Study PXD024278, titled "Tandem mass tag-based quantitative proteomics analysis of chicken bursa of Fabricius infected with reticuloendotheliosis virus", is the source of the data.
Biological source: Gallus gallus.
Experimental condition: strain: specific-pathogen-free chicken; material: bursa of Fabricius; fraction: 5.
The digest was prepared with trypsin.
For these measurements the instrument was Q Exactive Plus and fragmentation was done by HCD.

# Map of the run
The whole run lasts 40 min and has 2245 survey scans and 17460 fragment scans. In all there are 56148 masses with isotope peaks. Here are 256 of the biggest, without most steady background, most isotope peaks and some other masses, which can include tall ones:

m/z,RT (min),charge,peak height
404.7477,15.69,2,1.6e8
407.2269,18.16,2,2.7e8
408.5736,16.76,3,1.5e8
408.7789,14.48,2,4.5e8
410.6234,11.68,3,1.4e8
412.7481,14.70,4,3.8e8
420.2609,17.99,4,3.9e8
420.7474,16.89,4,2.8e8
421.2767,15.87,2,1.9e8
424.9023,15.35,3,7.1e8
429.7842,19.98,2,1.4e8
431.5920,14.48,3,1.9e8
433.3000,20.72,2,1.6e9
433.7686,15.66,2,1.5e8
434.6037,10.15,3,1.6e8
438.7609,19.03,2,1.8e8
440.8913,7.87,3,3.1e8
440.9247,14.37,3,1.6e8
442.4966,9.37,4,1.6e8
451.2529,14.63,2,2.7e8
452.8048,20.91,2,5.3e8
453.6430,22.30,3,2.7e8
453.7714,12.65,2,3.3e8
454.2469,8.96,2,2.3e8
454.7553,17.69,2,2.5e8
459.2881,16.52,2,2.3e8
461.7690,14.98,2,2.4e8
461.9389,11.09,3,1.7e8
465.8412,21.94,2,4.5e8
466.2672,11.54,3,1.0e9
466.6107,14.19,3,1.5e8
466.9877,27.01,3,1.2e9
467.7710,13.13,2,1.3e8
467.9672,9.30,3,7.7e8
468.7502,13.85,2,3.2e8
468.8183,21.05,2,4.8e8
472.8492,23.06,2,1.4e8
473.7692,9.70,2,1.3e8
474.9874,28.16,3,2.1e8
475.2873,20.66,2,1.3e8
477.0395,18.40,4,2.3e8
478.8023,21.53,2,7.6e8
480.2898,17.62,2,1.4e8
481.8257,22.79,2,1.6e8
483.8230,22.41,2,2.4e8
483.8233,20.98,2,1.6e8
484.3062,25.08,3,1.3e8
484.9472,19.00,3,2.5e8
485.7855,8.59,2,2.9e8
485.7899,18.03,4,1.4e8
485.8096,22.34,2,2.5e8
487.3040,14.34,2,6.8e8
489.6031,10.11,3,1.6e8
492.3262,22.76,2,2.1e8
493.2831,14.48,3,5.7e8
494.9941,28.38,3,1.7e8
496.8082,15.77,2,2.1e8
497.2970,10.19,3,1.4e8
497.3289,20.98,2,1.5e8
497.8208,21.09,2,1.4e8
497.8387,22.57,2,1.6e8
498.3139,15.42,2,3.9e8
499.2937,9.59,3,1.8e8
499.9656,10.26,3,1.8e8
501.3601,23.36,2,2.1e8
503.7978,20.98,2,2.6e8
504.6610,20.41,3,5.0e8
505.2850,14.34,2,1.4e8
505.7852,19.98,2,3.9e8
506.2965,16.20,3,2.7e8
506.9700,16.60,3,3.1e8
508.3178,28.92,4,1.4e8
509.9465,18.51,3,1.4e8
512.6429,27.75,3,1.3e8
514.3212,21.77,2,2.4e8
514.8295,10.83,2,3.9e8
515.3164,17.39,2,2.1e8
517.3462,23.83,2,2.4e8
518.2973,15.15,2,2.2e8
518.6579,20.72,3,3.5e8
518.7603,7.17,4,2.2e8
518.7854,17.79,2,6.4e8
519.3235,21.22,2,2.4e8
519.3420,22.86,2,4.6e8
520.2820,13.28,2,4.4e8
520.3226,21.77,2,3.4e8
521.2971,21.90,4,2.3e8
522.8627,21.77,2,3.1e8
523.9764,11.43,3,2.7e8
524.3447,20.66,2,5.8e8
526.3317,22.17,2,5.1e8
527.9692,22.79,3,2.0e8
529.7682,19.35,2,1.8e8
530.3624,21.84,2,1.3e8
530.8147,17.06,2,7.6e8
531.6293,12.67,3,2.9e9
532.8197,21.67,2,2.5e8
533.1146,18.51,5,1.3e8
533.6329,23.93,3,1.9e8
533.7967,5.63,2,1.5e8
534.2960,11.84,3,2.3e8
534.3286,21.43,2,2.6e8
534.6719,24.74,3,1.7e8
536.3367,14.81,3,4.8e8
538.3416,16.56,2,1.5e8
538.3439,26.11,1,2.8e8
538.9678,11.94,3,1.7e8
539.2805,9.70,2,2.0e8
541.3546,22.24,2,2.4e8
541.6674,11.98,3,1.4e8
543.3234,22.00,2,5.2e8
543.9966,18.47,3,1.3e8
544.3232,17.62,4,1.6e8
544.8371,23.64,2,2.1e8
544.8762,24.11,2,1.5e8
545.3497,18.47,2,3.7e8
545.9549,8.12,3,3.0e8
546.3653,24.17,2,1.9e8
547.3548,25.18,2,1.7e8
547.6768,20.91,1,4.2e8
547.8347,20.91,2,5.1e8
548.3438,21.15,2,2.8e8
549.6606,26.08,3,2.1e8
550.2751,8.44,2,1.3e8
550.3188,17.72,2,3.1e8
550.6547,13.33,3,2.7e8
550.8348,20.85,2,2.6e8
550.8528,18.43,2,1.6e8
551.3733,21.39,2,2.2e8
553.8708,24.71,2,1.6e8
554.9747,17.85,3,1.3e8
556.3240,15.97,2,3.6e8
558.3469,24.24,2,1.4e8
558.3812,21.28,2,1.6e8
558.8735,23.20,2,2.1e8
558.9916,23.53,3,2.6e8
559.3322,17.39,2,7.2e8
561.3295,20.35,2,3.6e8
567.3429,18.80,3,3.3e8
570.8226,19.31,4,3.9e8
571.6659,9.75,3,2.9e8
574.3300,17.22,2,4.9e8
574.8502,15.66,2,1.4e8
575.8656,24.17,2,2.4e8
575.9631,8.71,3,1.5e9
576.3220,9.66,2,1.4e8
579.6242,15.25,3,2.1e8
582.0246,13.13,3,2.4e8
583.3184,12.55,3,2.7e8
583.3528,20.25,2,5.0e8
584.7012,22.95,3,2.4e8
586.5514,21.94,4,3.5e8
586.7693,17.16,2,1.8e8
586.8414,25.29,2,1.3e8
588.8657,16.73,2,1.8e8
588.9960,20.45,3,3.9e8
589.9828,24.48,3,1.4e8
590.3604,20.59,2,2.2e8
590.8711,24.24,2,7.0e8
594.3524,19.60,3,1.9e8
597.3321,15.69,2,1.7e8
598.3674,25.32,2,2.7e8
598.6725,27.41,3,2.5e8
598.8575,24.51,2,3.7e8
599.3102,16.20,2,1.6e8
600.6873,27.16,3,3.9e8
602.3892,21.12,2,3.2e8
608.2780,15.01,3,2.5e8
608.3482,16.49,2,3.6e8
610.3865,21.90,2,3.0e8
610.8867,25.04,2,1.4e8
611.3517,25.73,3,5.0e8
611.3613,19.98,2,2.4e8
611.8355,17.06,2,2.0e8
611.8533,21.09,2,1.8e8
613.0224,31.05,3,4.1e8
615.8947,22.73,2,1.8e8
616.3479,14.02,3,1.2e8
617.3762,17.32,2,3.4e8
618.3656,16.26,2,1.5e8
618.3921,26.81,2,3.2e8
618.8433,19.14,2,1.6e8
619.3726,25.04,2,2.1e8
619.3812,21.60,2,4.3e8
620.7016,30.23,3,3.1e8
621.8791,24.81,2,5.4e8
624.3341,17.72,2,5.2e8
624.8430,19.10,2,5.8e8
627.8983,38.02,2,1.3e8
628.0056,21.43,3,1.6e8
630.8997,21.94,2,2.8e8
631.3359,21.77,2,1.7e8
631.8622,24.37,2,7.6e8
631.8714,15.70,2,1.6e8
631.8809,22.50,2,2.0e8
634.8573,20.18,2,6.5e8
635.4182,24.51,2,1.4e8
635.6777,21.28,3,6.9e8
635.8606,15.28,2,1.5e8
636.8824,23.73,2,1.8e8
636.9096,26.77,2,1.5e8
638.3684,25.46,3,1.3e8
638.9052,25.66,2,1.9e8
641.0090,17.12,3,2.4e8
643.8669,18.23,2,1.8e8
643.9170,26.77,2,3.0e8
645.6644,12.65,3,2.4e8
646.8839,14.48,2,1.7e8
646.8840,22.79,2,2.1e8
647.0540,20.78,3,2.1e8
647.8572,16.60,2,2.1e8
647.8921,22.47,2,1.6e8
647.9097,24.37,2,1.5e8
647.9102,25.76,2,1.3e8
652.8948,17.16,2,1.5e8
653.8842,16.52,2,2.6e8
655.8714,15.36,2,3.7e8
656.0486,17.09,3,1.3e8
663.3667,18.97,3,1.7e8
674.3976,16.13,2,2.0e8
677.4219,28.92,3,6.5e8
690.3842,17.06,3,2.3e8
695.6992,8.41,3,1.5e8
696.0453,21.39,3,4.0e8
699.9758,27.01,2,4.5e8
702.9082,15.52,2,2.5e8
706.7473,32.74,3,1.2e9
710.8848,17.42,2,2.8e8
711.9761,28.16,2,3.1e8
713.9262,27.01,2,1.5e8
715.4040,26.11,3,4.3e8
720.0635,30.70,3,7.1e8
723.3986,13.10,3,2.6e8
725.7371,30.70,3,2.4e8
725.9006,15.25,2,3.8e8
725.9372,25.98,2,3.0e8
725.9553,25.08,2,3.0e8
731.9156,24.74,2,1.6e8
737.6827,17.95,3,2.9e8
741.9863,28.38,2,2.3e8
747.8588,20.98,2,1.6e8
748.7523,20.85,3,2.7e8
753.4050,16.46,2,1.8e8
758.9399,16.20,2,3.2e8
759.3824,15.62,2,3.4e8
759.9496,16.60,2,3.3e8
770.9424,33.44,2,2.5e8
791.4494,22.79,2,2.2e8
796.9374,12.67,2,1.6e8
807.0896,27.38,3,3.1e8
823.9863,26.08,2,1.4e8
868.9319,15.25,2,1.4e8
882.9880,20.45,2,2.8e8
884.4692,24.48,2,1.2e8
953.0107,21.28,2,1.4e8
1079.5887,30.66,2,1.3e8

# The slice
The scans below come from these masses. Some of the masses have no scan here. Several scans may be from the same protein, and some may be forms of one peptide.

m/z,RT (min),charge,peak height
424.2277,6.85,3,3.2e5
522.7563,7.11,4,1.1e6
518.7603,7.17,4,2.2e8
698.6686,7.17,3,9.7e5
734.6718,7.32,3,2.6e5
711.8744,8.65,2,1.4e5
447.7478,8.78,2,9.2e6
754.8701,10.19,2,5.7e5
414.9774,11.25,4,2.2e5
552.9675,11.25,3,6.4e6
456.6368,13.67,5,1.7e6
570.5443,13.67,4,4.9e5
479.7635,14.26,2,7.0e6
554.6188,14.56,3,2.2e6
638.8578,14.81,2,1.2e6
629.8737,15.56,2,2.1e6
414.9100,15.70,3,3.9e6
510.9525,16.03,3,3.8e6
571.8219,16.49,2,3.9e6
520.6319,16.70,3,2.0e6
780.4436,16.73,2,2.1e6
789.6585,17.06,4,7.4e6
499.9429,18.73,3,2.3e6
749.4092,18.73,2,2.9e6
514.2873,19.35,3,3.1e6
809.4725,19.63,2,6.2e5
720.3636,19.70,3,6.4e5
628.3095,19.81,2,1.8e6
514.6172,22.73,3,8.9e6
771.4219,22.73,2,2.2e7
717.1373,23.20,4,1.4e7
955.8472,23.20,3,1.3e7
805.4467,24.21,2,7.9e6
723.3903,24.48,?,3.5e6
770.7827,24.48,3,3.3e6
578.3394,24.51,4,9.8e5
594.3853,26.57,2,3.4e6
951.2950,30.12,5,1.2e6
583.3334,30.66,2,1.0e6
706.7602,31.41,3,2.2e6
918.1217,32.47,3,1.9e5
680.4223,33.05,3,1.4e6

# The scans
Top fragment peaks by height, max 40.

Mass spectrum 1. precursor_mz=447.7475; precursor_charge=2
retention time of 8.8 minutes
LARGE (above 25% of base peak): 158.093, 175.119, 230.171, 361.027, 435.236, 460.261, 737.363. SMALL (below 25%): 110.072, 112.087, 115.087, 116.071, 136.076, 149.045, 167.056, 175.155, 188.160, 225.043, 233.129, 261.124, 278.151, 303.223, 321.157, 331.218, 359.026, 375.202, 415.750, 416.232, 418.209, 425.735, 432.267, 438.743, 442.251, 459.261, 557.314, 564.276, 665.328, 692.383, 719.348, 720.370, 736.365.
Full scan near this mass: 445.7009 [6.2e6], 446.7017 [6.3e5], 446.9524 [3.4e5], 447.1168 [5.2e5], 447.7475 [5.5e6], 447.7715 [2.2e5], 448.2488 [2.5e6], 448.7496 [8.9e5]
Candidate: no confident match

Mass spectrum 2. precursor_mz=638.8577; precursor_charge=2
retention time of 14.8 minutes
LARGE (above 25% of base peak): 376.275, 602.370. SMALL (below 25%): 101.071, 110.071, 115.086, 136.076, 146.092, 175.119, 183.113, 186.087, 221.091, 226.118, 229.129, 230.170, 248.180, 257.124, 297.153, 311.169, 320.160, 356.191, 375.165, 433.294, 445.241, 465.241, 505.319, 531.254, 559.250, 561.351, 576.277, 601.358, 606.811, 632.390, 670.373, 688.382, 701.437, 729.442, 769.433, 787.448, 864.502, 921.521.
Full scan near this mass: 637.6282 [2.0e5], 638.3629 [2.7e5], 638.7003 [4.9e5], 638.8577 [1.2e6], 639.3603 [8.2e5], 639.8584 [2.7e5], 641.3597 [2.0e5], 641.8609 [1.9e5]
Candidate: AGQVGYVPEK[+229.1629] (confidence 99%)
Source protein: F-BAR and double SH3 domains protein 2 (FCHSD2, A0A8V0X7L6)
Fragment annotation:
m/z 101.07: a2
m/z 136.08: Imm-Y
m/z 186.09: int. GQ
m/z 221.09: int. GY
m/z 229.13: a3
m/z 230.17: tag ion
m/z 257.12: b3
m/z 320.16: int. VGY
m/z 356.19: b4
m/z 376.28: y1
m/z 505.32: y2
m/z 559.25: b6-NH3
m/z 576.28: b6
m/z 602.37: y3
m/z 701.44: y4
m/z 864.50: y5
m/z 921.52: y6

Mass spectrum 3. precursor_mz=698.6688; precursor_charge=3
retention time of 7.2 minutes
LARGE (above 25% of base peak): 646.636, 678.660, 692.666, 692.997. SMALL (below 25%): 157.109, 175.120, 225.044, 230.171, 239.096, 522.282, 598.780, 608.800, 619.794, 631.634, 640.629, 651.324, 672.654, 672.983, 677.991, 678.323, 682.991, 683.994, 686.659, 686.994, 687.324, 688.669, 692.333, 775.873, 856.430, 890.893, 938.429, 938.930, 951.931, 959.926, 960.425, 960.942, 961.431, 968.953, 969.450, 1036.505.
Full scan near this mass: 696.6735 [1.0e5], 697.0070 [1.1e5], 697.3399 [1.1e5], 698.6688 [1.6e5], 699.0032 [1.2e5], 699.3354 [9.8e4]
Candidate: [+229.1629]-YEEGQSHRPTNPNASR, carrying a sodium ion in place of a proton (+21.982 Da) at an undetermined site (confidence 30%)
Source protein: Cysteine and glycine-rich protein 1 (CSRP1, P67966), if the peptide is right
Fragment annotation:
m/z 157.11: y1-H2O
m/z 175.12: y1
m/z 230.17: tag ion
m/z 522.28: b2
m/z 619.79: b8^2
m/z 692.67: prec-H2O^3
m/z 693.00: prec-NH3^3
m/z 775.87: b11^2
m/z 856.43: y8
m/z 951.93: b15-NH3^2
m/z 960.43: b15^2

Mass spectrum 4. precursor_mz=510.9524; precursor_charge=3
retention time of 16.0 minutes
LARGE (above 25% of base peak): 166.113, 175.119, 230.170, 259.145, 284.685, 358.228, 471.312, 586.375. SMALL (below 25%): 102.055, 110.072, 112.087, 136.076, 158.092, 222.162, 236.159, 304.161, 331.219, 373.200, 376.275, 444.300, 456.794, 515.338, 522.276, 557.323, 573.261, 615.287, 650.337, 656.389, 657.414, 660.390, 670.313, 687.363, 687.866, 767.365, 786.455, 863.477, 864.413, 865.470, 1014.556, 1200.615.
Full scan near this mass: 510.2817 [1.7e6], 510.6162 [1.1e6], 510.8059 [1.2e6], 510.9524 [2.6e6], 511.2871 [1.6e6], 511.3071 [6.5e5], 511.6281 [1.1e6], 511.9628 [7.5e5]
Candidate: [+229.1629]-TLAAAELDADRR (confidence 99%)
Source protein: Adenine DNA glycosylase (MUTYH, A0A8V1AAE7)
Fragment annotation:
m/z 102.06: Imm-E
m/z 112.09: Imm-R-NH3
m/z 158.09: y1-NH3
m/z 166.11: y2^2
m/z 175.12: y1
m/z 230.17: tag ion
m/z 259.15: y4^2
m/z 331.22: b1
m/z 373.20: y6^2
m/z 444.30: b2
m/z 515.34: b3
m/z 586.38: b4
m/z 615.29: y5-NH3
m/z 657.41: b5
m/z 786.46: b6
m/z 1014.56: b8

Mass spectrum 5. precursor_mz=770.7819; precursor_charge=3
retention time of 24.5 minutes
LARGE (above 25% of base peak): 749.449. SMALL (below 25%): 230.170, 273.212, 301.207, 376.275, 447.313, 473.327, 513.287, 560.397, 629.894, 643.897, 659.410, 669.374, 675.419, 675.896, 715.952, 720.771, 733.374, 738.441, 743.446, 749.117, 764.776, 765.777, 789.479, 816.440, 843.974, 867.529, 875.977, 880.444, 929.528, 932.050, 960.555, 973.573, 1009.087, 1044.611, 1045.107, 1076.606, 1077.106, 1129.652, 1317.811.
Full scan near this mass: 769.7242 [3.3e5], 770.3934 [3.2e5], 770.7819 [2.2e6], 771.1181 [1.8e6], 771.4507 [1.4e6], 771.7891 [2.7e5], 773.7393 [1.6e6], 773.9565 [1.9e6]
Candidate: [+229.1629]-AM[+15.9949]EGVFIK[+229.1629]PSTDLAK[+229.1629] (confidence 99%)
Source protein: Stromal cell derived factor 2 like 1 (SDF2L1, Q5ZIB0)
Fragment annotation:
m/z 230.17: tag ion
m/z 273.21: a1
m/z 301.21: b1
m/z 376.28: y1
m/z 447.31: y2
m/z 513.29: b3-CH4SO
m/z 560.40: y3
m/z 659.41: y8^2
m/z 669.37: b5-CH4SO
m/z 675.42: y4
m/z 675.90: b8^2
m/z 715.95: y9^2
m/z 733.37: b5
m/z 749.45: prec-CH4SO^3
m/z 764.78: prec-H2O^3
m/z 789.48: y10^2
m/z 816.44: b6-CH4SO
m/z 867.53: y12^2
m/z 875.98: b12^2
m/z 880.44: b6
m/z 929.53: b7-CH4SO
m/z 932.05: y13^2
m/z 960.56: y7
m/z 1317.81: y8

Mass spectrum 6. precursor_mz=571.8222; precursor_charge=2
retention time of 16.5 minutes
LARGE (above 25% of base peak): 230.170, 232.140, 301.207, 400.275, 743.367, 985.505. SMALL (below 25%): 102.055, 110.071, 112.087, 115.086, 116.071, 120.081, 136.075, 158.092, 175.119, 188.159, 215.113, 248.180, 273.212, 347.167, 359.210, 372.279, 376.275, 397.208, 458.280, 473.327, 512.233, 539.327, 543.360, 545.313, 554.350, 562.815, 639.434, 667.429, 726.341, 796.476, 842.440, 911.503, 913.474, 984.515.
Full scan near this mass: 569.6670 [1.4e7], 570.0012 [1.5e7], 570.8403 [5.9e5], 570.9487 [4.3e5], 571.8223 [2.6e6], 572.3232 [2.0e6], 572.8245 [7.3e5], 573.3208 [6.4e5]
Candidate: [+229.1629]-AVPGLEDGR (confidence 99%)
Source protein: Inter-alpha-trypsin inhibitor heavy chain 5 (ITIH5, A0A8V0XQ82)
Fragment annotation:
m/z 102.06: Imm-E
m/z 112.09: Imm-R-NH3
m/z 158.09: y1-NH3
m/z 175.12: y1
m/z 215.11: y2-NH3
m/z 230.17: tag ion
m/z 232.14: y2
m/z 273.21: a1
m/z 301.21: b1
m/z 347.17: y3
m/z 372.28: a2
m/z 397.21: int. PGLE
m/z 400.28: b2
m/z 512.23: int. PGLED
m/z 554.35: b4
m/z 562.82: prec-H2O^2
m/z 639.43: a5
m/z 667.43: b5
m/z 726.34: y7-NH3
m/z 743.37: y7
m/z 796.48: b6
m/z 842.44: y8
m/z 911.50: b7

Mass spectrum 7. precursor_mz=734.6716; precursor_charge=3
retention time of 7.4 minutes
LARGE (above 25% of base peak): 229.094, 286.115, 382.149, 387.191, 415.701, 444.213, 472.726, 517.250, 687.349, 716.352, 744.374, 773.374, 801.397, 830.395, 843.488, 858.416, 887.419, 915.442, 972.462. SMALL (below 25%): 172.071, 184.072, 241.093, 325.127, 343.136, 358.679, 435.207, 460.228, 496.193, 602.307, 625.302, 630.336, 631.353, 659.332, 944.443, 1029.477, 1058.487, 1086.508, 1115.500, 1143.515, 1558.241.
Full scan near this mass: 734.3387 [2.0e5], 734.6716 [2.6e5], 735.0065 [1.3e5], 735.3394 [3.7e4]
Candidate: no reliable match

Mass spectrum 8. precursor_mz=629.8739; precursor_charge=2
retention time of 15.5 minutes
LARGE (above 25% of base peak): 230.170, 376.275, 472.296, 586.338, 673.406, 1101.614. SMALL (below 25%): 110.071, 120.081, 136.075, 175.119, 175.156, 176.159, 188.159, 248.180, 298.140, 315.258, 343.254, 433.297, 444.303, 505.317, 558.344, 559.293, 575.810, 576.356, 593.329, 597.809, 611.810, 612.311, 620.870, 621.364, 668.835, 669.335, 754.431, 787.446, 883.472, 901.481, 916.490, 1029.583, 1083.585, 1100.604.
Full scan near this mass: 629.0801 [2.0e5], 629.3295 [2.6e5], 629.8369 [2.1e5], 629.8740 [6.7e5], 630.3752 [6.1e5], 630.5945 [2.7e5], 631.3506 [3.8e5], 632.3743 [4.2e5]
Candidate: [+229.1629]-IENPAEK[+229.1629] (confidence 99%)
Source protein: ETS transcription factor ELK4 (ELK4, A0A8V1A1Q6)
Fragment annotation:
m/z 230.17: tag ion
m/z 298.14: int. PAE
m/z 315.26: a1
m/z 343.25: b1
m/z 376.28: y1
m/z 444.30: a2
m/z 472.30: b2
m/z 505.32: y2
m/z 558.34: a3
m/z 576.36: y3
m/z 586.34: b3
m/z 620.87: prec-H2O^2
m/z 621.36: prec-NH3^2
m/z 673.41: y4
m/z 754.43: b5
m/z 787.45: y5
m/z 883.47: b6
m/z 916.49: y6

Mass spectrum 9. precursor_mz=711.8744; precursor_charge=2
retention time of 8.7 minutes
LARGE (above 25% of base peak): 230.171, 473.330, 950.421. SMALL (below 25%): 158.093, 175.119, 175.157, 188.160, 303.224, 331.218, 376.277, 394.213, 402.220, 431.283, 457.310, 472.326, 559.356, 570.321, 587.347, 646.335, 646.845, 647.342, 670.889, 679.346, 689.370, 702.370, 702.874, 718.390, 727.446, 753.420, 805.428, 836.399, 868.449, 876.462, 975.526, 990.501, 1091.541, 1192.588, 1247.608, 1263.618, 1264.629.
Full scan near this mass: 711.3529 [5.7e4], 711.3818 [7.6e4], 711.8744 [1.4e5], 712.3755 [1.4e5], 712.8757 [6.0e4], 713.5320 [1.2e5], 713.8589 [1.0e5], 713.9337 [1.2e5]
Candidate: [+229.1629]-TTSAQSAVQSGR picked at isotope +1 (confidence 70%); [+229.1629]-TTSAQSAVQ[+0.9840]SGR (confidence 10%)
Either deamidation, or the instrument picked a heavier isotope.
Source protein: DNA repair protein REV1 (REV1, Q4KWZ7)
Fragment annotation, taking the likeliest candidate:
m/z 158.09: y1-NH3
m/z 175.12: y1
m/z 230.17: tag ion
m/z 303.22: a1
m/z 331.22: b1
m/z 702.37: prec-H2O^2
m/z 702.87: prec-NH3^2
m/z 718.39: b5
m/z 805.43: b6
m/z 876.46: b7
m/z 975.53: b8
m/z 990.50: y10
m/z 1091.54: y11

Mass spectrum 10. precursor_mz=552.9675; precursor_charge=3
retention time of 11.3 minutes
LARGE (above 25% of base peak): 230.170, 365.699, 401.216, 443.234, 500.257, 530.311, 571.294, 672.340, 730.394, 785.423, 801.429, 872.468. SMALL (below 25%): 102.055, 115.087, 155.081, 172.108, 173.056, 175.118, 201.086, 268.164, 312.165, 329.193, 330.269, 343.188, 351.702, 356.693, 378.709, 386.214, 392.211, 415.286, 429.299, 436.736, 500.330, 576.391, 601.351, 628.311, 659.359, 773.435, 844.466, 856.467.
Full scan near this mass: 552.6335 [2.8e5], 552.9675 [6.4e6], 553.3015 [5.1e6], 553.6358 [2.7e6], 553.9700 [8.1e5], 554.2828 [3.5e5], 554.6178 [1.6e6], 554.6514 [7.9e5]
Candidate: K[+229.1629]GDEAAALTAGGGPGR (confidence 99%)
Source protein: Metadherin (MTDH, A0A8V0YA02)
Fragment annotation:
m/z 102.06: Imm-E
m/z 155.08: int. GP
m/z 173.06: int. GD
m/z 175.12: y1
m/z 201.09: int. EA
m/z 230.17: tag ion
m/z 312.17: y3-NH3
m/z 329.19: y3
m/z 330.27: a1
m/z 356.69: b5-H2O^2
m/z 365.70: b5^2
m/z 386.21: y4
m/z 392.21: b6-H2O^2
m/z 401.22: b6^2
m/z 415.29: b2
m/z 436.74: b7^2
m/z 443.23: y5
m/z 500.26: y6
m/z 530.31: b3
m/z 571.29: y7
m/z 659.36: b4
m/z 672.34: y8
m/z 730.39: b5
m/z 773.44: a6
m/z 785.42: y9
m/z 801.43: b6
m/z 844.47: a7
m/z 856.47: y10
m/z 872.47: b7

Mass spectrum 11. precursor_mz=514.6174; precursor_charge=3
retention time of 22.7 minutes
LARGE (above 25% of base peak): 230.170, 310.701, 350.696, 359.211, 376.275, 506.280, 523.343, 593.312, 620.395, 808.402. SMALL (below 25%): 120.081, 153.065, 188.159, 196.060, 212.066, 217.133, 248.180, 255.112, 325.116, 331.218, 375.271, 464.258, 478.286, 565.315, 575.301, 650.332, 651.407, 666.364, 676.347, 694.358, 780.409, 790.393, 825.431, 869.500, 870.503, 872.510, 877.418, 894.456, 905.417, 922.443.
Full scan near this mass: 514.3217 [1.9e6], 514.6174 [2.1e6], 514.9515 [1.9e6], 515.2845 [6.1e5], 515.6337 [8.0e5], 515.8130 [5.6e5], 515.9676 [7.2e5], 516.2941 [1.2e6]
Candidate: [+229.1629]-EFSTNNPFK[+229.1629] (confidence 99%)
Source protein: Chromodomain-helicase-DNA-binding protein 4 (CHD4, A0A8V0ZGB8)
Fragment annotation:
m/z 120.08: Imm-F
m/z 230.17: tag ion
m/z 310.70: y3^2
m/z 331.22: a1
m/z 359.21: b1
m/z 376.28: y1
m/z 478.29: a2
m/z 506.28: b2
m/z 523.34: y2
m/z 565.32: a3
m/z 575.30: b3-H2O
m/z 593.31: b3
m/z 620.40: y3
m/z 666.36: a4
m/z 676.35: b4-H2O
m/z 694.36: b4
m/z 780.41: a5
m/z 790.39: b5-H2O
m/z 808.40: b5
m/z 905.42: b6-NH3
m/z 922.44: b6

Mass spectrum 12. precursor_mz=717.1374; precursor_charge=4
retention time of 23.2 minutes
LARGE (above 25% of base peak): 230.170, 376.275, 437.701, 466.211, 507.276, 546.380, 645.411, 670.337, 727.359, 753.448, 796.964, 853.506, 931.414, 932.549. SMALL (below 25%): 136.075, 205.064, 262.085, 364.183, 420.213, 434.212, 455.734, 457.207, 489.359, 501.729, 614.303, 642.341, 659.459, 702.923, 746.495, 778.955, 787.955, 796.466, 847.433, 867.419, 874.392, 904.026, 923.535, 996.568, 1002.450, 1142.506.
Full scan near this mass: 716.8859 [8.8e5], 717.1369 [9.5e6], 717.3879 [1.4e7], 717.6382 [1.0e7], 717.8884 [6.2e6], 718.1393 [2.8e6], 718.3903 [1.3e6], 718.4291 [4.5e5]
Candidate: [+229.1629]-GYGYGM[+15.9949]GAGTLSTDK[+229.1629]GESLGIK[+229.1629] (confidence 99%)
Source protein: Cysteine and glycine-rich protein 1 (CSRP1, P67966)
Fragment annotation:
m/z 136.08: Imm-Y
m/z 205.06: int. GM[+15.9949]
m/z 230.17: tag ion
m/z 262.09: int. GM[+15.9949]G
m/z 376.28: y1
m/z 489.36: y2
m/z 507.28: b3
m/z 546.38: y3
m/z 642.34: a4
m/z 645.41: y8^2
m/z 659.46: y4
m/z 670.34: b4
m/z 702.92: y9^2
m/z 727.36: b5
m/z 746.50: y5
m/z 753.45: y10^2
m/z 787.96: y11-H2O^2
m/z 796.96: y11^2
m/z 853.51: y12^2
m/z 867.42: b7-CH4SO
m/z 874.39: b6
m/z 904.03: y13^2
m/z 923.54: y14-H2O^2
m/z 931.41: b7
m/z 996.57: y16^2
m/z 1002.45: b8
m/z 1142.51: b10-H2O

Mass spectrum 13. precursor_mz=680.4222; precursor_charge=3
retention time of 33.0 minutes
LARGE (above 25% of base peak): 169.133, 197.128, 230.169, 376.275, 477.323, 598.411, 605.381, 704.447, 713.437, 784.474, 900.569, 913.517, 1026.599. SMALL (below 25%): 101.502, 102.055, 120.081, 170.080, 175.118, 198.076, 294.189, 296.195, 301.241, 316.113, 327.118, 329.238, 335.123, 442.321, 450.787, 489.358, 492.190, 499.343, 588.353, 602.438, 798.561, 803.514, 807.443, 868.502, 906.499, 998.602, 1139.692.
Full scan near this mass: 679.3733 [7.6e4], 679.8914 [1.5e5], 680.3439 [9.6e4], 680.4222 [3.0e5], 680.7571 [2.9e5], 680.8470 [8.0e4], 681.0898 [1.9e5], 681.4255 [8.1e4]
Candidate: [+229.1629]-VLGVN[+0.9840]AELIPVVQTK[+229.1629] (confidence 99%)
Source protein: C11orf54 homolog (C11orf54, A0A8V0Y7M7)
Fragment annotation:
m/z 102.06: Imm-E
m/z 169.13: int. PV-CO
m/z 197.13: int. PV
m/z 230.17: tag ion
m/z 294.19: y3-H2O^2
m/z 296.20: int. PVV
m/z 301.24: a1
m/z 316.11: int. N[+0.9840]AE
m/z 329.24: b1
m/z 376.28: y1
m/z 442.32: b2
m/z 450.79: y6^2
m/z 477.32: y2
m/z 499.34: b3
m/z 588.35: y3-NH3
m/z 598.41: b4
m/z 605.38: y3
m/z 704.45: y4
m/z 713.44: b5
m/z 784.47: b6
m/z 803.51: y5
m/z 900.57: y6
m/z 913.52: b7
m/z 998.60: a8
m/z 1026.60: b8
m/z 1139.69: b9

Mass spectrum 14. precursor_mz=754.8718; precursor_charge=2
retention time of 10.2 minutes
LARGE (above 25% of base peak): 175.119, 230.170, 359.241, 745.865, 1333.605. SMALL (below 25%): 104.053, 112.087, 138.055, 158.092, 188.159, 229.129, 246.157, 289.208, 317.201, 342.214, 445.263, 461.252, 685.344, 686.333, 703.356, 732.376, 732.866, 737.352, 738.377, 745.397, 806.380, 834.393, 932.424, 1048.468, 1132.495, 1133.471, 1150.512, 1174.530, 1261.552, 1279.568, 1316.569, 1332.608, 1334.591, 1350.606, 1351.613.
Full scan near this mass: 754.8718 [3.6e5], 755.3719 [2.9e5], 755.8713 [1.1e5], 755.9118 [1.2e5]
Candidate: [+229.1629]-SQNQM[+15.9949]NSDIAR (confidence 75%)
Source protein: DNA replication licensing factor MCM3 (MCM3, Q5ZMN2), if the peptide is right
Fragment annotation:
m/z 104.05: Imm-M
m/z 112.09: Imm-R-NH3
m/z 158.09: y1-NH3
m/z 175.12: y1
m/z 229.13: y2-NH3
m/z 230.17: tag ion
m/z 246.16: y2
m/z 289.21: a1
m/z 317.20: b1
m/z 342.21: y3-NH3
m/z 359.24: y3
m/z 445.26: b2
m/z 745.87: prec-H2O^2
m/z 834.39: b5
m/z 932.42: y8-H2O
m/z 1132.50: b8-H2O
m/z 1133.47: b8-NH3
m/z 1150.51: b8
m/z 1174.53: y10-H2O

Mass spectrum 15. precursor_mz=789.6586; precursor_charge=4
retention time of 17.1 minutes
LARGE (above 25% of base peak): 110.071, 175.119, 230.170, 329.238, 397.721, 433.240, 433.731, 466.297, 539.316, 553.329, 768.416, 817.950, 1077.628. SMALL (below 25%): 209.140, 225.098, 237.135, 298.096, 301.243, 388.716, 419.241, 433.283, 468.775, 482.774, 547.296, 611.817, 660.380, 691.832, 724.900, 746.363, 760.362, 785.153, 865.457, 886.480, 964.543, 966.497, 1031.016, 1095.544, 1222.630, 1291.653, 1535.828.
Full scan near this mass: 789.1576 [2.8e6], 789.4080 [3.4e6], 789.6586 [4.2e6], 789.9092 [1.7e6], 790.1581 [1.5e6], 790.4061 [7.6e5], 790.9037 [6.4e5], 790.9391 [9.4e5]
Candidate: unknown

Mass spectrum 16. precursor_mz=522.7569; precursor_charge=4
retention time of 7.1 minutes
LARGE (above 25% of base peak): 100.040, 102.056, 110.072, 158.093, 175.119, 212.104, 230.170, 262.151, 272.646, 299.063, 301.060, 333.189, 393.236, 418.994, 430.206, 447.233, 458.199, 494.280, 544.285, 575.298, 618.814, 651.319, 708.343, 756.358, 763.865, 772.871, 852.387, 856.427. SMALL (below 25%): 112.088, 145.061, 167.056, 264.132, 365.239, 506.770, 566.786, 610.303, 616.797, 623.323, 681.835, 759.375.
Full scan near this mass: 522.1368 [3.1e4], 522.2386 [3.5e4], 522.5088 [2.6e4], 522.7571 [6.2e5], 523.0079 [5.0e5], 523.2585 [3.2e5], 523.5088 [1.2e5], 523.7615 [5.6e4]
Candidate: no confident match

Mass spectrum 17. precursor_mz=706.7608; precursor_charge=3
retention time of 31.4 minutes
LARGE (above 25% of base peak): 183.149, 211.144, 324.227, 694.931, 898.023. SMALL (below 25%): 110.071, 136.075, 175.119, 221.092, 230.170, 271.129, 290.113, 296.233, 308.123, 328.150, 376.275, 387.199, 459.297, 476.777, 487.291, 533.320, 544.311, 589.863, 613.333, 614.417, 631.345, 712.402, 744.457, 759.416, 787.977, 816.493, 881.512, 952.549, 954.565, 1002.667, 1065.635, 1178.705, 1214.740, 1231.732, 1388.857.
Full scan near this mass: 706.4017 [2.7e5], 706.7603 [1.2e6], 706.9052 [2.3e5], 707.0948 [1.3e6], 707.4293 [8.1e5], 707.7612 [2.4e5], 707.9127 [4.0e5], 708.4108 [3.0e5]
Candidate: unknown

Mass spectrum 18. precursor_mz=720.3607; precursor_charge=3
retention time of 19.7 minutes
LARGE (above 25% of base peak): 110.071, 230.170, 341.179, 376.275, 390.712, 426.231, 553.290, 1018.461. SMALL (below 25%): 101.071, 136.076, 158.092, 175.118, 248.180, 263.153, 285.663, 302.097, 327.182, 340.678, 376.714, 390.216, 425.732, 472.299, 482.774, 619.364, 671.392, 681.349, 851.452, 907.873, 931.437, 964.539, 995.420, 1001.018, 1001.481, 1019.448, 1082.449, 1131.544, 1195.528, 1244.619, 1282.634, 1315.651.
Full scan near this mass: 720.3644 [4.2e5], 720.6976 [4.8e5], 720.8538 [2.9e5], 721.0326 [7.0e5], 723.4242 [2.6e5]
Candidate: [+229.1629]-EGHQVALLSGEMM[+15.9949]VEQR (confidence 50%); [+229.1629]-EGHQVALLSGEM[+15.9949]MVEQR (confidence 40%)
These differ only in where the modification sits.
Source protein: RNA helicase (RCJMB04_2i24, Q5ZMC1)
Fragment annotation, taking the likeliest candidate:
m/z 101.07: Imm-Q
m/z 110.07: Imm-H
m/z 158.09: y1-NH3
m/z 175.12: y1
m/z 230.17: tag ion
m/z 341.18: b4^2
m/z 390.71: b5^2
m/z 426.23: b6^2
m/z 482.77: b7^2
m/z 553.29: b3
m/z 681.35: b4
m/z 851.45: b6
m/z 964.54: b7
m/z 995.42: y8
m/z 1018.46: y9-CH4SO
m/z 1082.45: y9
m/z 1131.54: y10-CH4SO
m/z 1244.62: y11-CH4SO

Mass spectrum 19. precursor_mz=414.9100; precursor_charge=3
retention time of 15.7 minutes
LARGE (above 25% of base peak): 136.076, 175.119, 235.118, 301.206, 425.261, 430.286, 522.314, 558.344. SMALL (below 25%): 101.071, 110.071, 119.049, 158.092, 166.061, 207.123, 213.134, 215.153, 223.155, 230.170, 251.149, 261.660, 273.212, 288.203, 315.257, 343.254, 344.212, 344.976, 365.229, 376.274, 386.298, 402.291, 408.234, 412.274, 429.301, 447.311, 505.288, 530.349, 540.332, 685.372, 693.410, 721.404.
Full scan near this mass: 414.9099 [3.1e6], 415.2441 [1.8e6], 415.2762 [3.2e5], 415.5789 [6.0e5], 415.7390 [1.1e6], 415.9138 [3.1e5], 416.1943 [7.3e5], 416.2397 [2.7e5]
Candidate: [+229.1629]-LSQYPHLR (confidence 99%)
Source protein: Dynamin-1 (DNM1, A0A8V1ACG4)
Fragment annotation:
m/z 101.07: Imm-Q
m/z 110.07: Imm-H
m/z 136.08: Imm-Y
m/z 158.09: y1-NH3
m/z 175.12: y1
m/z 207.12: int. PH-CO
m/z 213.13: y3^2
m/z 223.16: int. HL-CO
m/z 230.17: tag ion
m/z 235.12: int. PH
m/z 251.15: int. HL
m/z 261.66: y4^2
m/z 288.20: y2
m/z 315.26: a1
m/z 343.25: b1
m/z 402.29: a2
m/z 408.23: y3-NH3
m/z 412.27: b2-H2O
m/z 425.26: y3
m/z 430.29: b2
m/z 505.29: y4-NH3
m/z 522.31: y4
m/z 530.35: a3
m/z 540.33: b3-H2O
m/z 558.34: b3
m/z 685.37: y5
m/z 693.41: a4
m/z 721.40: b4

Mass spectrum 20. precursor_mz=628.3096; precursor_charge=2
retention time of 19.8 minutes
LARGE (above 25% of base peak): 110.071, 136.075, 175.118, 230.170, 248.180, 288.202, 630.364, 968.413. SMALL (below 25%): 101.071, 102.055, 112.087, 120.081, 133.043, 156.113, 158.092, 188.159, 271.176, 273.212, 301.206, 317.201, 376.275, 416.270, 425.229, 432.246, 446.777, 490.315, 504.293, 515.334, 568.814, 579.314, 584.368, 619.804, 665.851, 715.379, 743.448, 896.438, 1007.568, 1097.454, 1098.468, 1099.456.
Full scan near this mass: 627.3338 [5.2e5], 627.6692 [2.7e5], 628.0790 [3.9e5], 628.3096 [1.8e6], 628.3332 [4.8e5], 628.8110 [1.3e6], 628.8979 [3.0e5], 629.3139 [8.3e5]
Candidate: [+229.1629]-AMFC[+57.0215]NDLR (confidence 99%)
Source protein: Kelch like family member 6 (KLHL6, F1P3D7)
Fragment annotation:
m/z 112.09: Imm-R-NH3
m/z 120.08: Imm-F
m/z 133.04: Imm-C(cam)
m/z 158.09: y1-NH3
m/z 175.12: y1
m/z 230.17: tag ion
m/z 271.18: y2-NH3
m/z 273.21: a1
m/z 288.20: y2
m/z 301.21: b1
m/z 432.25: b2
m/z 579.31: b3
m/z 968.41: b6

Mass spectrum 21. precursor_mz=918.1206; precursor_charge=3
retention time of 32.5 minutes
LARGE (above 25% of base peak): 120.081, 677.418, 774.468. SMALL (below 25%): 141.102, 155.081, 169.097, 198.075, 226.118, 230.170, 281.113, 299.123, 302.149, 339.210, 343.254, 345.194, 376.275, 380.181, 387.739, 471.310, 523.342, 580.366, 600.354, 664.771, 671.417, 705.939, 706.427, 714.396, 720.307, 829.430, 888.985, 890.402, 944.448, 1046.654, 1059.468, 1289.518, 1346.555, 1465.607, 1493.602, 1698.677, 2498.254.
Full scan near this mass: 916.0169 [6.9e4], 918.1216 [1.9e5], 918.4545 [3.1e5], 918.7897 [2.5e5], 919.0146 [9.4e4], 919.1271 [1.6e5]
Candidate: [+229.1629]-IQENDDDDDGFFGPALPPGFK[+229.1629] (confidence 99%)
Source protein: GPALPP motifs containing 1 (GPALPP1, A0A1D5PNN0)
Fragment annotation:
m/z 120.08: Imm-F
m/z 141.10: int. PA-CO
m/z 155.08: int. GP
m/z 169.10: int. PA
m/z 226.12: int. GPA
m/z 230.17: tag ion
m/z 302.15: int. FGP
m/z 339.21: y4^2
m/z 343.25: b1
m/z 376.28: y1
m/z 387.74: y5^2
m/z 471.31: b2
m/z 523.34: y2
m/z 580.37: y3
m/z 600.35: b3
m/z 677.42: y4
m/z 714.40: b4
m/z 774.47: y5
m/z 829.43: b5
m/z 944.45: b6
m/z 1059.47: b7
m/z 1289.52: b9
m/z 1346.56: b10
m/z 1493.60: b11

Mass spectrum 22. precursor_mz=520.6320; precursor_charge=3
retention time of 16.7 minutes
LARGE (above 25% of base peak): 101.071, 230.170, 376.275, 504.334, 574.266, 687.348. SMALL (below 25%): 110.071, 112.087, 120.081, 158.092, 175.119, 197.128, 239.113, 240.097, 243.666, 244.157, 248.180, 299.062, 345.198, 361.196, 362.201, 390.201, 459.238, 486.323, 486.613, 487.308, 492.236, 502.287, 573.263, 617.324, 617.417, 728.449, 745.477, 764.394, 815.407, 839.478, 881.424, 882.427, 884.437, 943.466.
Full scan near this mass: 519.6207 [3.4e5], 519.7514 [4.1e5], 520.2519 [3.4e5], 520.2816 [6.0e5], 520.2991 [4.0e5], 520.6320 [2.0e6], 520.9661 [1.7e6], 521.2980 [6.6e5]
Candidate: [+229.1629]-DNDIQQLQK[+229.1629] (confidence 99%)
Source protein: Mediator of RNA polymerase II transcription subunit 4 (MED4, A0A1D5P8W2)
Fragment annotation:
m/z 101.07: Imm-Q
m/z 230.17: tag ion
m/z 244.16: y2-NH3^2
m/z 345.20: b1
m/z 376.28: y1
m/z 459.24: b2
m/z 486.32: y2-H2O
m/z 487.31: y2-NH3
m/z 504.33: y2
m/z 574.27: b3
m/z 617.42: y3
m/z 687.35: b4
m/z 728.45: y4-NH3
m/z 745.48: y4
m/z 815.41: b5
m/z 943.47: b6

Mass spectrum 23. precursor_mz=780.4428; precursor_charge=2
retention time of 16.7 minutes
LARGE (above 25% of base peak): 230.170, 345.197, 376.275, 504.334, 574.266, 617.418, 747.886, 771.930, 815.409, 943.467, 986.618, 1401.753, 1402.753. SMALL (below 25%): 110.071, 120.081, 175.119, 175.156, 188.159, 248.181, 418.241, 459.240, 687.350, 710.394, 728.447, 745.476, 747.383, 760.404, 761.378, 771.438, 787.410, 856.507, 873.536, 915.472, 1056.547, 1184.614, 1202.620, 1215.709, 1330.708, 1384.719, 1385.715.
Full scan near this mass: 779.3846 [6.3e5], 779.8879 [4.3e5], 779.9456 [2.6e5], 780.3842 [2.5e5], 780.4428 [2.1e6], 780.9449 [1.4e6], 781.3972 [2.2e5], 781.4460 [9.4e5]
The same neutral mass as scan 22, at another charge and at about the same time. The peaks in common include scan 22's b3, b4, b5, b6, y1, y2, y3 and y4.
Candidate: [+229.1629]-DNDIQQLQK[+229.1629] (confidence 99%)
Source protein: Mediator of RNA polymerase II transcription subunit 4 (MED4, A0A1D5P8W2)
Fragment annotation:
m/z 230.17: tag ion
m/z 345.20: b1
m/z 376.28: y1
m/z 459.24: b2
m/z 504.33: y2
m/z 574.27: b3
m/z 617.42: y3
m/z 687.35: b4
m/z 728.45: y4-NH3
m/z 745.48: y4
m/z 771.44: prec-H2O^2
m/z 771.93: prec-NH3^2
m/z 787.41: a5
m/z 815.41: b5
m/z 856.51: y5-NH3
m/z 873.54: y5
m/z 915.47: a6
m/z 943.47: b6
m/z 986.62: y6
m/z 1056.55: b7
m/z 1184.61: b8

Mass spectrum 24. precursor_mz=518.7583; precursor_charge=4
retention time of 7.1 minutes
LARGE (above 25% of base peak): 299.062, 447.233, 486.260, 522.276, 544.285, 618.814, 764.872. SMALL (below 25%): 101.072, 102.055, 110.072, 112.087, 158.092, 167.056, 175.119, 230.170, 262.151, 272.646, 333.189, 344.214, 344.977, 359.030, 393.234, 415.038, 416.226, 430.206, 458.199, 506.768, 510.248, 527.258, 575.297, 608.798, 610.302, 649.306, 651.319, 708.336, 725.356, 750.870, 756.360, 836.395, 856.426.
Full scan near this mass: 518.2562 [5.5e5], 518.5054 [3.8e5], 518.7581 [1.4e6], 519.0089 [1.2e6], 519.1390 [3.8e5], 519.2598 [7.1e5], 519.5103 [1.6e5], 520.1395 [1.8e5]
Candidate: [+229.1629]-YEEGQSHRPTNPNASR (confidence 99%)
Source protein: Cysteine and glycine-rich protein 1 (CSRP1, P67966)
Fragment annotation:
m/z 101.07: Imm-Q
m/z 102.06: Imm-E
m/z 110.07: Imm-H
m/z 112.09: Imm-R-NH3
m/z 158.09: y1-NH3
m/z 175.12: y1
m/z 230.17: tag ion
m/z 262.15: y2
m/z 272.65: y5^2
m/z 333.19: y3
m/z 393.23: b1
m/z 430.21: y4-NH3
m/z 447.23: y4
m/z 506.77: y9^2
m/z 510.25: b11^3
m/z 522.28: b2
m/z 527.26: y5-NH3
m/z 544.29: y5
m/z 575.30: y10^2
m/z 608.80: b8^2
m/z 610.30: y11-NH3^2
m/z 618.81: y11^2
m/z 651.32: b3
m/z 708.34: b4
m/z 756.36: b11-NH3^2
m/z 764.87: b11^2
m/z 836.40: b5
m/z 856.43: y8

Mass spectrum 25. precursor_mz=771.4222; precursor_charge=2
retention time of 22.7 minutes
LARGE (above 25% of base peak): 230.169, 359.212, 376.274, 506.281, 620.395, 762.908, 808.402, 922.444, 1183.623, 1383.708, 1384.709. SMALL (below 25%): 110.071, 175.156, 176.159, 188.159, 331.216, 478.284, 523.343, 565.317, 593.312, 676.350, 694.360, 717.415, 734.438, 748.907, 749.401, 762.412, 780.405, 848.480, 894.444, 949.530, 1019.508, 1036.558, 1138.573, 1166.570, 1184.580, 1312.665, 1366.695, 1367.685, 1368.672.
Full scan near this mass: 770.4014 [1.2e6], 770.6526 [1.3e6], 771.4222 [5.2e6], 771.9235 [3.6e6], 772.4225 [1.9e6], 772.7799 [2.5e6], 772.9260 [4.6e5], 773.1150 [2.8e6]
The same neutral mass as scan 11, at another charge and at about the same time. The peaks in common include scan 11's b2, b3, b4, b5, b6, y1, y2 and y3.
Candidate: [+229.1629]-EFSTNNPFK[+229.1629] (confidence 99%)
Source protein: Chromodomain-helicase-DNA-binding protein 4 (CHD4, A0A8V0ZGB8)
Fragment annotation:
m/z 230.17: tag ion
m/z 331.22: a1
m/z 359.21: b1
m/z 376.27: y1
m/z 478.28: a2
m/z 506.28: b2
m/z 523.34: y2
m/z 565.32: a3
m/z 593.31: b3
m/z 620.40: y3
m/z 676.35: b4-H2O
m/z 694.36: b4
m/z 717.42: y4-NH3
m/z 734.44: y4
m/z 762.41: prec-H2O^2
m/z 762.91: prec-NH3^2
m/z 780.41: a5
m/z 808.40: b5
m/z 848.48: y5
m/z 894.44: a6
m/z 922.44: b6
m/z 949.53: y6
m/z 1036.56: y7
m/z 1138.57: a8
m/z 1166.57: b8
m/z 1183.62: y8

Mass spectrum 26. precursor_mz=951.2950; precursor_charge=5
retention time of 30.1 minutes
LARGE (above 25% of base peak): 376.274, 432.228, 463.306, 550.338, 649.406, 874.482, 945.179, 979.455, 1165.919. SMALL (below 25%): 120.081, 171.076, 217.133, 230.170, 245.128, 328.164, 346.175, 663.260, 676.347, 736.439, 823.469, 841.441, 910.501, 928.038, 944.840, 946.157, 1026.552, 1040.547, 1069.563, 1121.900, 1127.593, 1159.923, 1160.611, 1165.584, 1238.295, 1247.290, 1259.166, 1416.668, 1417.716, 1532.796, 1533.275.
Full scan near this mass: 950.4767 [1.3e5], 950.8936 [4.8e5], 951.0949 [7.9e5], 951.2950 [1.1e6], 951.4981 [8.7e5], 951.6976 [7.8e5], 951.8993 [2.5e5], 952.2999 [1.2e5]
Candidate: unassigned

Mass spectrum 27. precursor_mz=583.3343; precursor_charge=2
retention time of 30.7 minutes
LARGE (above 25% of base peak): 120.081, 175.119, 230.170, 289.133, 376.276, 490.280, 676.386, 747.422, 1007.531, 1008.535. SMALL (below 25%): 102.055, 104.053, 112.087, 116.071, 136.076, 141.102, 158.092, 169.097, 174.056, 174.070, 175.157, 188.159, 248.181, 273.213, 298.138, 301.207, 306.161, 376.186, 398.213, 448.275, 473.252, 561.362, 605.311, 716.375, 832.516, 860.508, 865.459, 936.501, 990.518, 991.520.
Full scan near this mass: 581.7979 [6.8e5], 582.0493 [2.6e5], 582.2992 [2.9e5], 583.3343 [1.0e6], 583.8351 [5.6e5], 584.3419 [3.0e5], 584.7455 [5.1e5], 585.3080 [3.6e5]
Candidate: [+229.1629]-AFLN[+0.9840]AIMR (confidence 99%)
Source protein: Chromodomain-helicase-DNA-binding protein 4 (CHD4, A0A8V0ZGB8)
Fragment annotation:
m/z 104.05: Imm-M
m/z 112.09: Imm-R-NH3
m/z 120.08: Imm-F
m/z 158.09: y1-NH3
m/z 175.12: y1
m/z 230.17: tag ion
m/z 273.21: a1
m/z 289.13: y2-NH3
m/z 301.21: b1
m/z 306.16: y2
m/z 376.19: int. FLN[+0.9840]
m/z 448.28: b2
m/z 473.25: y4-NH3
m/z 490.28: y4
m/z 561.36: b3
m/z 605.31: y5
m/z 676.39: b4
m/z 747.42: b5
m/z 832.52: a6
m/z 860.51: b6
m/z 865.46: y7

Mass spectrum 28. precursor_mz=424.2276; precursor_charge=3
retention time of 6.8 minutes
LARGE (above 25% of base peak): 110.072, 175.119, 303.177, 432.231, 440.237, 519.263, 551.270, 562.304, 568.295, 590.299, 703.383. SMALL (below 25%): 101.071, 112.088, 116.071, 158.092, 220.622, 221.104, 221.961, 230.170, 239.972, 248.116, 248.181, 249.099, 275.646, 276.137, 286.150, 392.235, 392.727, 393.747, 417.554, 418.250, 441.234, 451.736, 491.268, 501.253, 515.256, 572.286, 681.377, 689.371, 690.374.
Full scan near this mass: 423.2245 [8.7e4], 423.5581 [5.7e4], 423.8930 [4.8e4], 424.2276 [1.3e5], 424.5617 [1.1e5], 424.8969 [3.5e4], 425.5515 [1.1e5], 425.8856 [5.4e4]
Candidate: [+229.1629]-SDSAIQHQR (confidence 99%)
Source protein: DNA repair protein REV1 (REV1, Q4KWZ7)
Fragment annotation:
m/z 101.07: Imm-Q
m/z 110.07: Imm-H
m/z 112.09: Imm-R-NH3
m/z 158.09: y1-NH3
m/z 175.12: y1
m/z 220.62: y3^2
m/z 230.17: tag ion
m/z 276.14: y4-NH3^2
m/z 286.15: y2-NH3
m/z 303.18: y2
m/z 432.23: b2
m/z 440.24: y3
m/z 491.27: a3
m/z 501.25: b3-H2O
m/z 519.26: b3
m/z 551.27: y4-NH3
m/z 562.30: a4
m/z 568.30: y4
m/z 572.29: b4-H2O
m/z 590.30: b4
m/z 681.38: y5
m/z 703.38: b5

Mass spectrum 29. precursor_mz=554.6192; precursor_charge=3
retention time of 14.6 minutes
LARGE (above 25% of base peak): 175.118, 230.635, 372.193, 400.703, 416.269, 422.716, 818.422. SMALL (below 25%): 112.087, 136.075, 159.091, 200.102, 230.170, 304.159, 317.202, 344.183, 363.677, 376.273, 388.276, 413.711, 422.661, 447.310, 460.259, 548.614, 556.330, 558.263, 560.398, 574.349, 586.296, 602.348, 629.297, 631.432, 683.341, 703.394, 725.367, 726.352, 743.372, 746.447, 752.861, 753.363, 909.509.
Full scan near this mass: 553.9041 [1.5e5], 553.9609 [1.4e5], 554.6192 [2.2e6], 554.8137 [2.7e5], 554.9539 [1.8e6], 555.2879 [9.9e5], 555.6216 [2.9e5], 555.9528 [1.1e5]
Candidate: [+229.1629]-SVWTDTPADRER (confidence 99%)
Source protein: GPALPP motifs containing 1 (GPALPP1, A0A1D5PNN0)
Fragment annotation:
m/z 112.09: Imm-R-NH3
m/z 159.09: Imm-W
m/z 175.12: y1
m/z 230.17: tag ion
m/z 230.64: y3^2
m/z 304.16: y2
m/z 317.20: b1
m/z 363.68: y6-NH3^2
m/z 372.19: y6^2
m/z 388.28: a2
m/z 413.71: y7-H2O^2
m/z 416.27: b2
m/z 422.72: y7^2
m/z 460.26: y3
m/z 548.61: prec-H2O^3
m/z 558.26: y4-NH3
m/z 574.35: a3
m/z 602.35: b3
m/z 629.30: y5-NH3
m/z 703.39: b4
m/z 725.37: y6-H2O
m/z 726.35: y6-NH3
m/z 743.37: y6
m/z 818.42: b5

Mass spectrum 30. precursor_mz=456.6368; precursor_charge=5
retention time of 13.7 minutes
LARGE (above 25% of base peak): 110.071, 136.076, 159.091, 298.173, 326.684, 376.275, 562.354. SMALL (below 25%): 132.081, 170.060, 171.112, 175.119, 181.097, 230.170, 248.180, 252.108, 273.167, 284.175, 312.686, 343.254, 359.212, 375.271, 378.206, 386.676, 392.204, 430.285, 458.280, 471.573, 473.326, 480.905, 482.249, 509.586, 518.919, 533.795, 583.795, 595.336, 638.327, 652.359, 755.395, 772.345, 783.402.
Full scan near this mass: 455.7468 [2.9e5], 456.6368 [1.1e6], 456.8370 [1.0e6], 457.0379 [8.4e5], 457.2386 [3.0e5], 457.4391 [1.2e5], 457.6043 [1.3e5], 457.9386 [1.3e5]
Candidate: [+229.1629]-EVHGMPTANHHNYWK[+229.1629] (confidence 99%)
Source protein: Stromal cell derived factor 2 like 1 (SDF2L1, Q5ZIB0)
Fragment annotation:
m/z 110.07: Imm-H
m/z 136.08: Imm-Y
m/z 159.09: Imm-W
m/z 230.17: tag ion
m/z 252.11: int. NH
m/z 273.17: y2-NH3^2
m/z 298.17: b3^2
m/z 326.68: b4^2
m/z 359.21: b1
m/z 376.28: y1
m/z 392.20: b5^2
m/z 430.29: a2
m/z 458.28: b2
m/z 480.91: b11^3
m/z 482.25: b7-H2O^2
m/z 518.92: b12^3
m/z 562.35: y2
m/z 583.80: b9^2
m/z 595.34: b3
m/z 652.36: b4
m/z 783.40: b5

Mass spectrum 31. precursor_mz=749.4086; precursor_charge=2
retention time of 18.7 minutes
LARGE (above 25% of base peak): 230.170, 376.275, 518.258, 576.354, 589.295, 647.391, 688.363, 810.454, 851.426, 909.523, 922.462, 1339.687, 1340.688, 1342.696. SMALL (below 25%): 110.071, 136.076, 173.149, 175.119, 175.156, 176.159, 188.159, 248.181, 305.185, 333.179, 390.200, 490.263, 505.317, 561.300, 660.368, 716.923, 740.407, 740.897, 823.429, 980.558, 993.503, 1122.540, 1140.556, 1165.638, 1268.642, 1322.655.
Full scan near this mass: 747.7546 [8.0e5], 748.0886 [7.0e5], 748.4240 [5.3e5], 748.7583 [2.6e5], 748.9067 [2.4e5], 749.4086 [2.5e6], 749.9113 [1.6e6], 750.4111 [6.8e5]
Candidate: [+229.1629]-CGQAVYAAEK[+229.1629] (confidence 99%)
Source protein: Cysteine and glycine-rich protein 1 (CSRP1, P67966)
Fragment annotation:
m/z 136.08: Imm-Y
m/z 230.17: tag ion
m/z 305.19: a1
m/z 333.18: b1
m/z 376.28: y1
m/z 390.20: b2
m/z 490.26: a3
m/z 505.32: y2
m/z 518.26: b3
m/z 561.30: a4
m/z 576.35: y3
m/z 589.30: b4
m/z 647.39: y4
m/z 660.37: a5
m/z 688.36: b5
m/z 740.41: prec-H2O^2
m/z 740.90: prec-NH3^2
m/z 810.45: y5
m/z 823.43: a6
m/z 851.43: b6
m/z 909.52: y6
m/z 922.46: b7
m/z 980.56: y7
m/z 993.50: b8
m/z 1122.54: b9
m/z 1165.64: y9

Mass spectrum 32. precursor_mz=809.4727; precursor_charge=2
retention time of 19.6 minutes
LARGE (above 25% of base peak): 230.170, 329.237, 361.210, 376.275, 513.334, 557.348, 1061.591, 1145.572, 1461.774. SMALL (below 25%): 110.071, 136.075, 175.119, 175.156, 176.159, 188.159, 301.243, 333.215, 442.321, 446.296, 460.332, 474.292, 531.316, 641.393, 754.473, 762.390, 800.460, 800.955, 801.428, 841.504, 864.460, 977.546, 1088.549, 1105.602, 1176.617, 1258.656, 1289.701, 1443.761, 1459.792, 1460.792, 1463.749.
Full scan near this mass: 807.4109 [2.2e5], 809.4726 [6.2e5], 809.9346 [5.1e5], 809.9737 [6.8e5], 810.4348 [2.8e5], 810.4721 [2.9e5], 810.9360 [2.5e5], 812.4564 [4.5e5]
Candidate: [+229.1629]-VLN[+0.9840]GYSLQHK[+229.1629] (confidence 99%)
Source protein: Chromodomain-helicase-DNA-binding protein 4 (CHD4, A0A8V0ZGB8)
Fragment annotation:
m/z 110.07: Imm-H
m/z 136.08: Imm-Y
m/z 230.17: tag ion
m/z 301.24: a1
m/z 329.24: b1
m/z 376.28: y1
m/z 442.32: b2
m/z 513.33: y2
m/z 557.35: b3
m/z 641.39: y3
m/z 754.47: y4
m/z 800.46: prec-H2O^2
m/z 800.96: prec-NH3^2
m/z 841.50: y5
m/z 864.46: b6
m/z 977.55: b7
m/z 1061.59: y7
m/z 1105.60: b8
m/z 1176.62: y8
m/z 1289.70: y9

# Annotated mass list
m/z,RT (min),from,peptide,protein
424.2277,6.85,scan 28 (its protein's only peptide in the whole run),[+229.1629]-SDSAIQHQR,REV1 (rests on one peptide)
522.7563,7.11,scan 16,unlabelled,-
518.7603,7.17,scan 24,[+229.1629]-YEEGQSHRPTNPNASR,CSRP1
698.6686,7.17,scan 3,[+229.1629]-YEEGQSHRPTNPNASR with a sodium ion in place of a proton (+21.982 Da) (unlocalised) (only a guess),"CSRP1, if the peptide is right"
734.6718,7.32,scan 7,unlabelled,-
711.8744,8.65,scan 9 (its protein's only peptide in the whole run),[+229.1629]-TTSAQSAVQSGR picked at isotope +1 (uncertain),REV1 (rests on one peptide)
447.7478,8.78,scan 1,unlabelled,-
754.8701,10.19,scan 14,[+229.1629]-SQNQM[+15.9949]NSDIAR (uncertain),"MCM3, if the peptide is right"
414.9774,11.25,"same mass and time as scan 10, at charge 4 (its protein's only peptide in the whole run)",K[+229.1629]GDEAAALTAGGGPGR,MTDH (rests on one peptide)
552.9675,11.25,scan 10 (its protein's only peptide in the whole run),K[+229.1629]GDEAAALTAGGGPGR,MTDH (rests on one peptide)
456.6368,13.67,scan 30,[+229.1629]-EVHGMPTANHHNYWK[+229.1629],SDF2L1
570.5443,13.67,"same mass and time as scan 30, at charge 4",[+229.1629]-EVHGMPTANHHNYWK[+229.1629],SDF2L1
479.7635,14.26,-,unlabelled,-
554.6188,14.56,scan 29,[+229.1629]-SVWTDTPADRER,GPALPP1
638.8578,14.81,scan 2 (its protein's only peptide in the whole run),AGQVGYVPEK[+229.1629],FCHSD2 (rests on one peptide)
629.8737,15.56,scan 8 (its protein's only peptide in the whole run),[+229.1629]-IENPAEK[+229.1629],ELK4 (rests on one peptide)
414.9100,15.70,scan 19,[+229.1629]-LSQYPHLR,DNM1
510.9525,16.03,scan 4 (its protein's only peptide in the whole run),[+229.1629]-TLAAAELDADRR,MUTYH (rests on one peptide)
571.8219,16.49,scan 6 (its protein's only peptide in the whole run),[+229.1629]-AVPGLEDGR,ITIH5 (rests on one peptide)
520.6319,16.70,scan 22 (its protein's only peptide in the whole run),[+229.1629]-DNDIQQLQK[+229.1629],MED4 (rests on one peptide)
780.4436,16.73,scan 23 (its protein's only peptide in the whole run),[+229.1629]-DNDIQQLQK[+229.1629],MED4 (rests on one peptide)
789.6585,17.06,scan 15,unlabelled,-
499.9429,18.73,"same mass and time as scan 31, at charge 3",[+229.1629]-CGQAVYAAEK[+229.1629],CSRP1
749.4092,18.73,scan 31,[+229.1629]-CGQAVYAAEK[+229.1629],CSRP1
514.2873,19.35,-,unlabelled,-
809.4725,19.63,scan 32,[+229.1629]-VLN[+0.9840]GYSLQHK[+229.1629],CHD4
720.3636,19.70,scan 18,[+229.1629]-EGHQVALLSGEMM[+15.9949]VEQR (site uncertain),RNA helicase (Q5ZMC1)
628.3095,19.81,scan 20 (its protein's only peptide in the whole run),[+229.1629]-AMFC[+57.0215]NDLR,KLHL6 (rests on one peptide)
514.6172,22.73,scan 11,[+229.1629]-EFSTNNPFK[+229.1629],CHD4
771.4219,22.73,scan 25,[+229.1629]-EFSTNNPFK[+229.1629],CHD4
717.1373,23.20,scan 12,[+229.1629]-GYGYGM[+15.9949]GAGTLSTDK[+229.1629]GESLGIK[+229.1629],CSRP1
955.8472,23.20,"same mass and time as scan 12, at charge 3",[+229.1629]-GYGYGM[+15.9949]GAGTLSTDK[+229.1629]GESLGIK[+229.1629],CSRP1
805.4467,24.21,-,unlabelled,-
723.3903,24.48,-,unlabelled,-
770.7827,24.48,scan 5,[+229.1629]-AM[+15.9949]EGVFIK[+229.1629]PSTDLAK[+229.1629],SDF2L1
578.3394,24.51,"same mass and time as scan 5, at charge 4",[+229.1629]-AM[+15.9949]EGVFIK[+229.1629]PSTDLAK[+229.1629],SDF2L1
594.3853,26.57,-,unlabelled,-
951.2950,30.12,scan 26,unlabelled,-
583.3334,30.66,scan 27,[+229.1629]-AFLN[+0.9840]AIMR,CHD4
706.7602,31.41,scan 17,unlabelled,-
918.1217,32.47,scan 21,[+229.1629]-IQENDDDDDGFFGPALPPGFK[+229.1629],GPALPP1
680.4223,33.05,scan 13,[+229.1629]-VLGVN[+0.9840]AELIPVVQTK[+229.1629],C11orf54

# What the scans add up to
- Scans 5 and 30: 2 peptides of Stromal cell derived factor 2 like 1 (SDF2L1, Q5ZIB0). These scans cover residues 178-207 of its 211 residues.
- Scans 9 and 28: 2 peptides of DNA repair protein REV1 (REV1, Q4KWZ7). These scans cover residues 36-44 and 841-852 of its 1255 residues.
- Scans 11, 25, 27 and 32: 3 peptides of Chromodomain-helicase-DNA-binding protein 4 (CHD4, A0A8V0ZGB8). These scans cover residues 204-212, 882-891 and 1416-1423 of its 1916 residues.
- Scans 12, 24 and 31: 3 peptides of Cysteine and glycine-rich protein 1 (CSRP1, P67966). These scans cover residues 70-107 and 121-130 of its 192 residues. Scan 3 may belong here too.
- Scans 21 and 29: 2 peptides of GPALPP motifs containing 1 (GPALPP1, A0A1D5PNN0). These scans cover residues 82-102 and 231-242 of its 350 residues.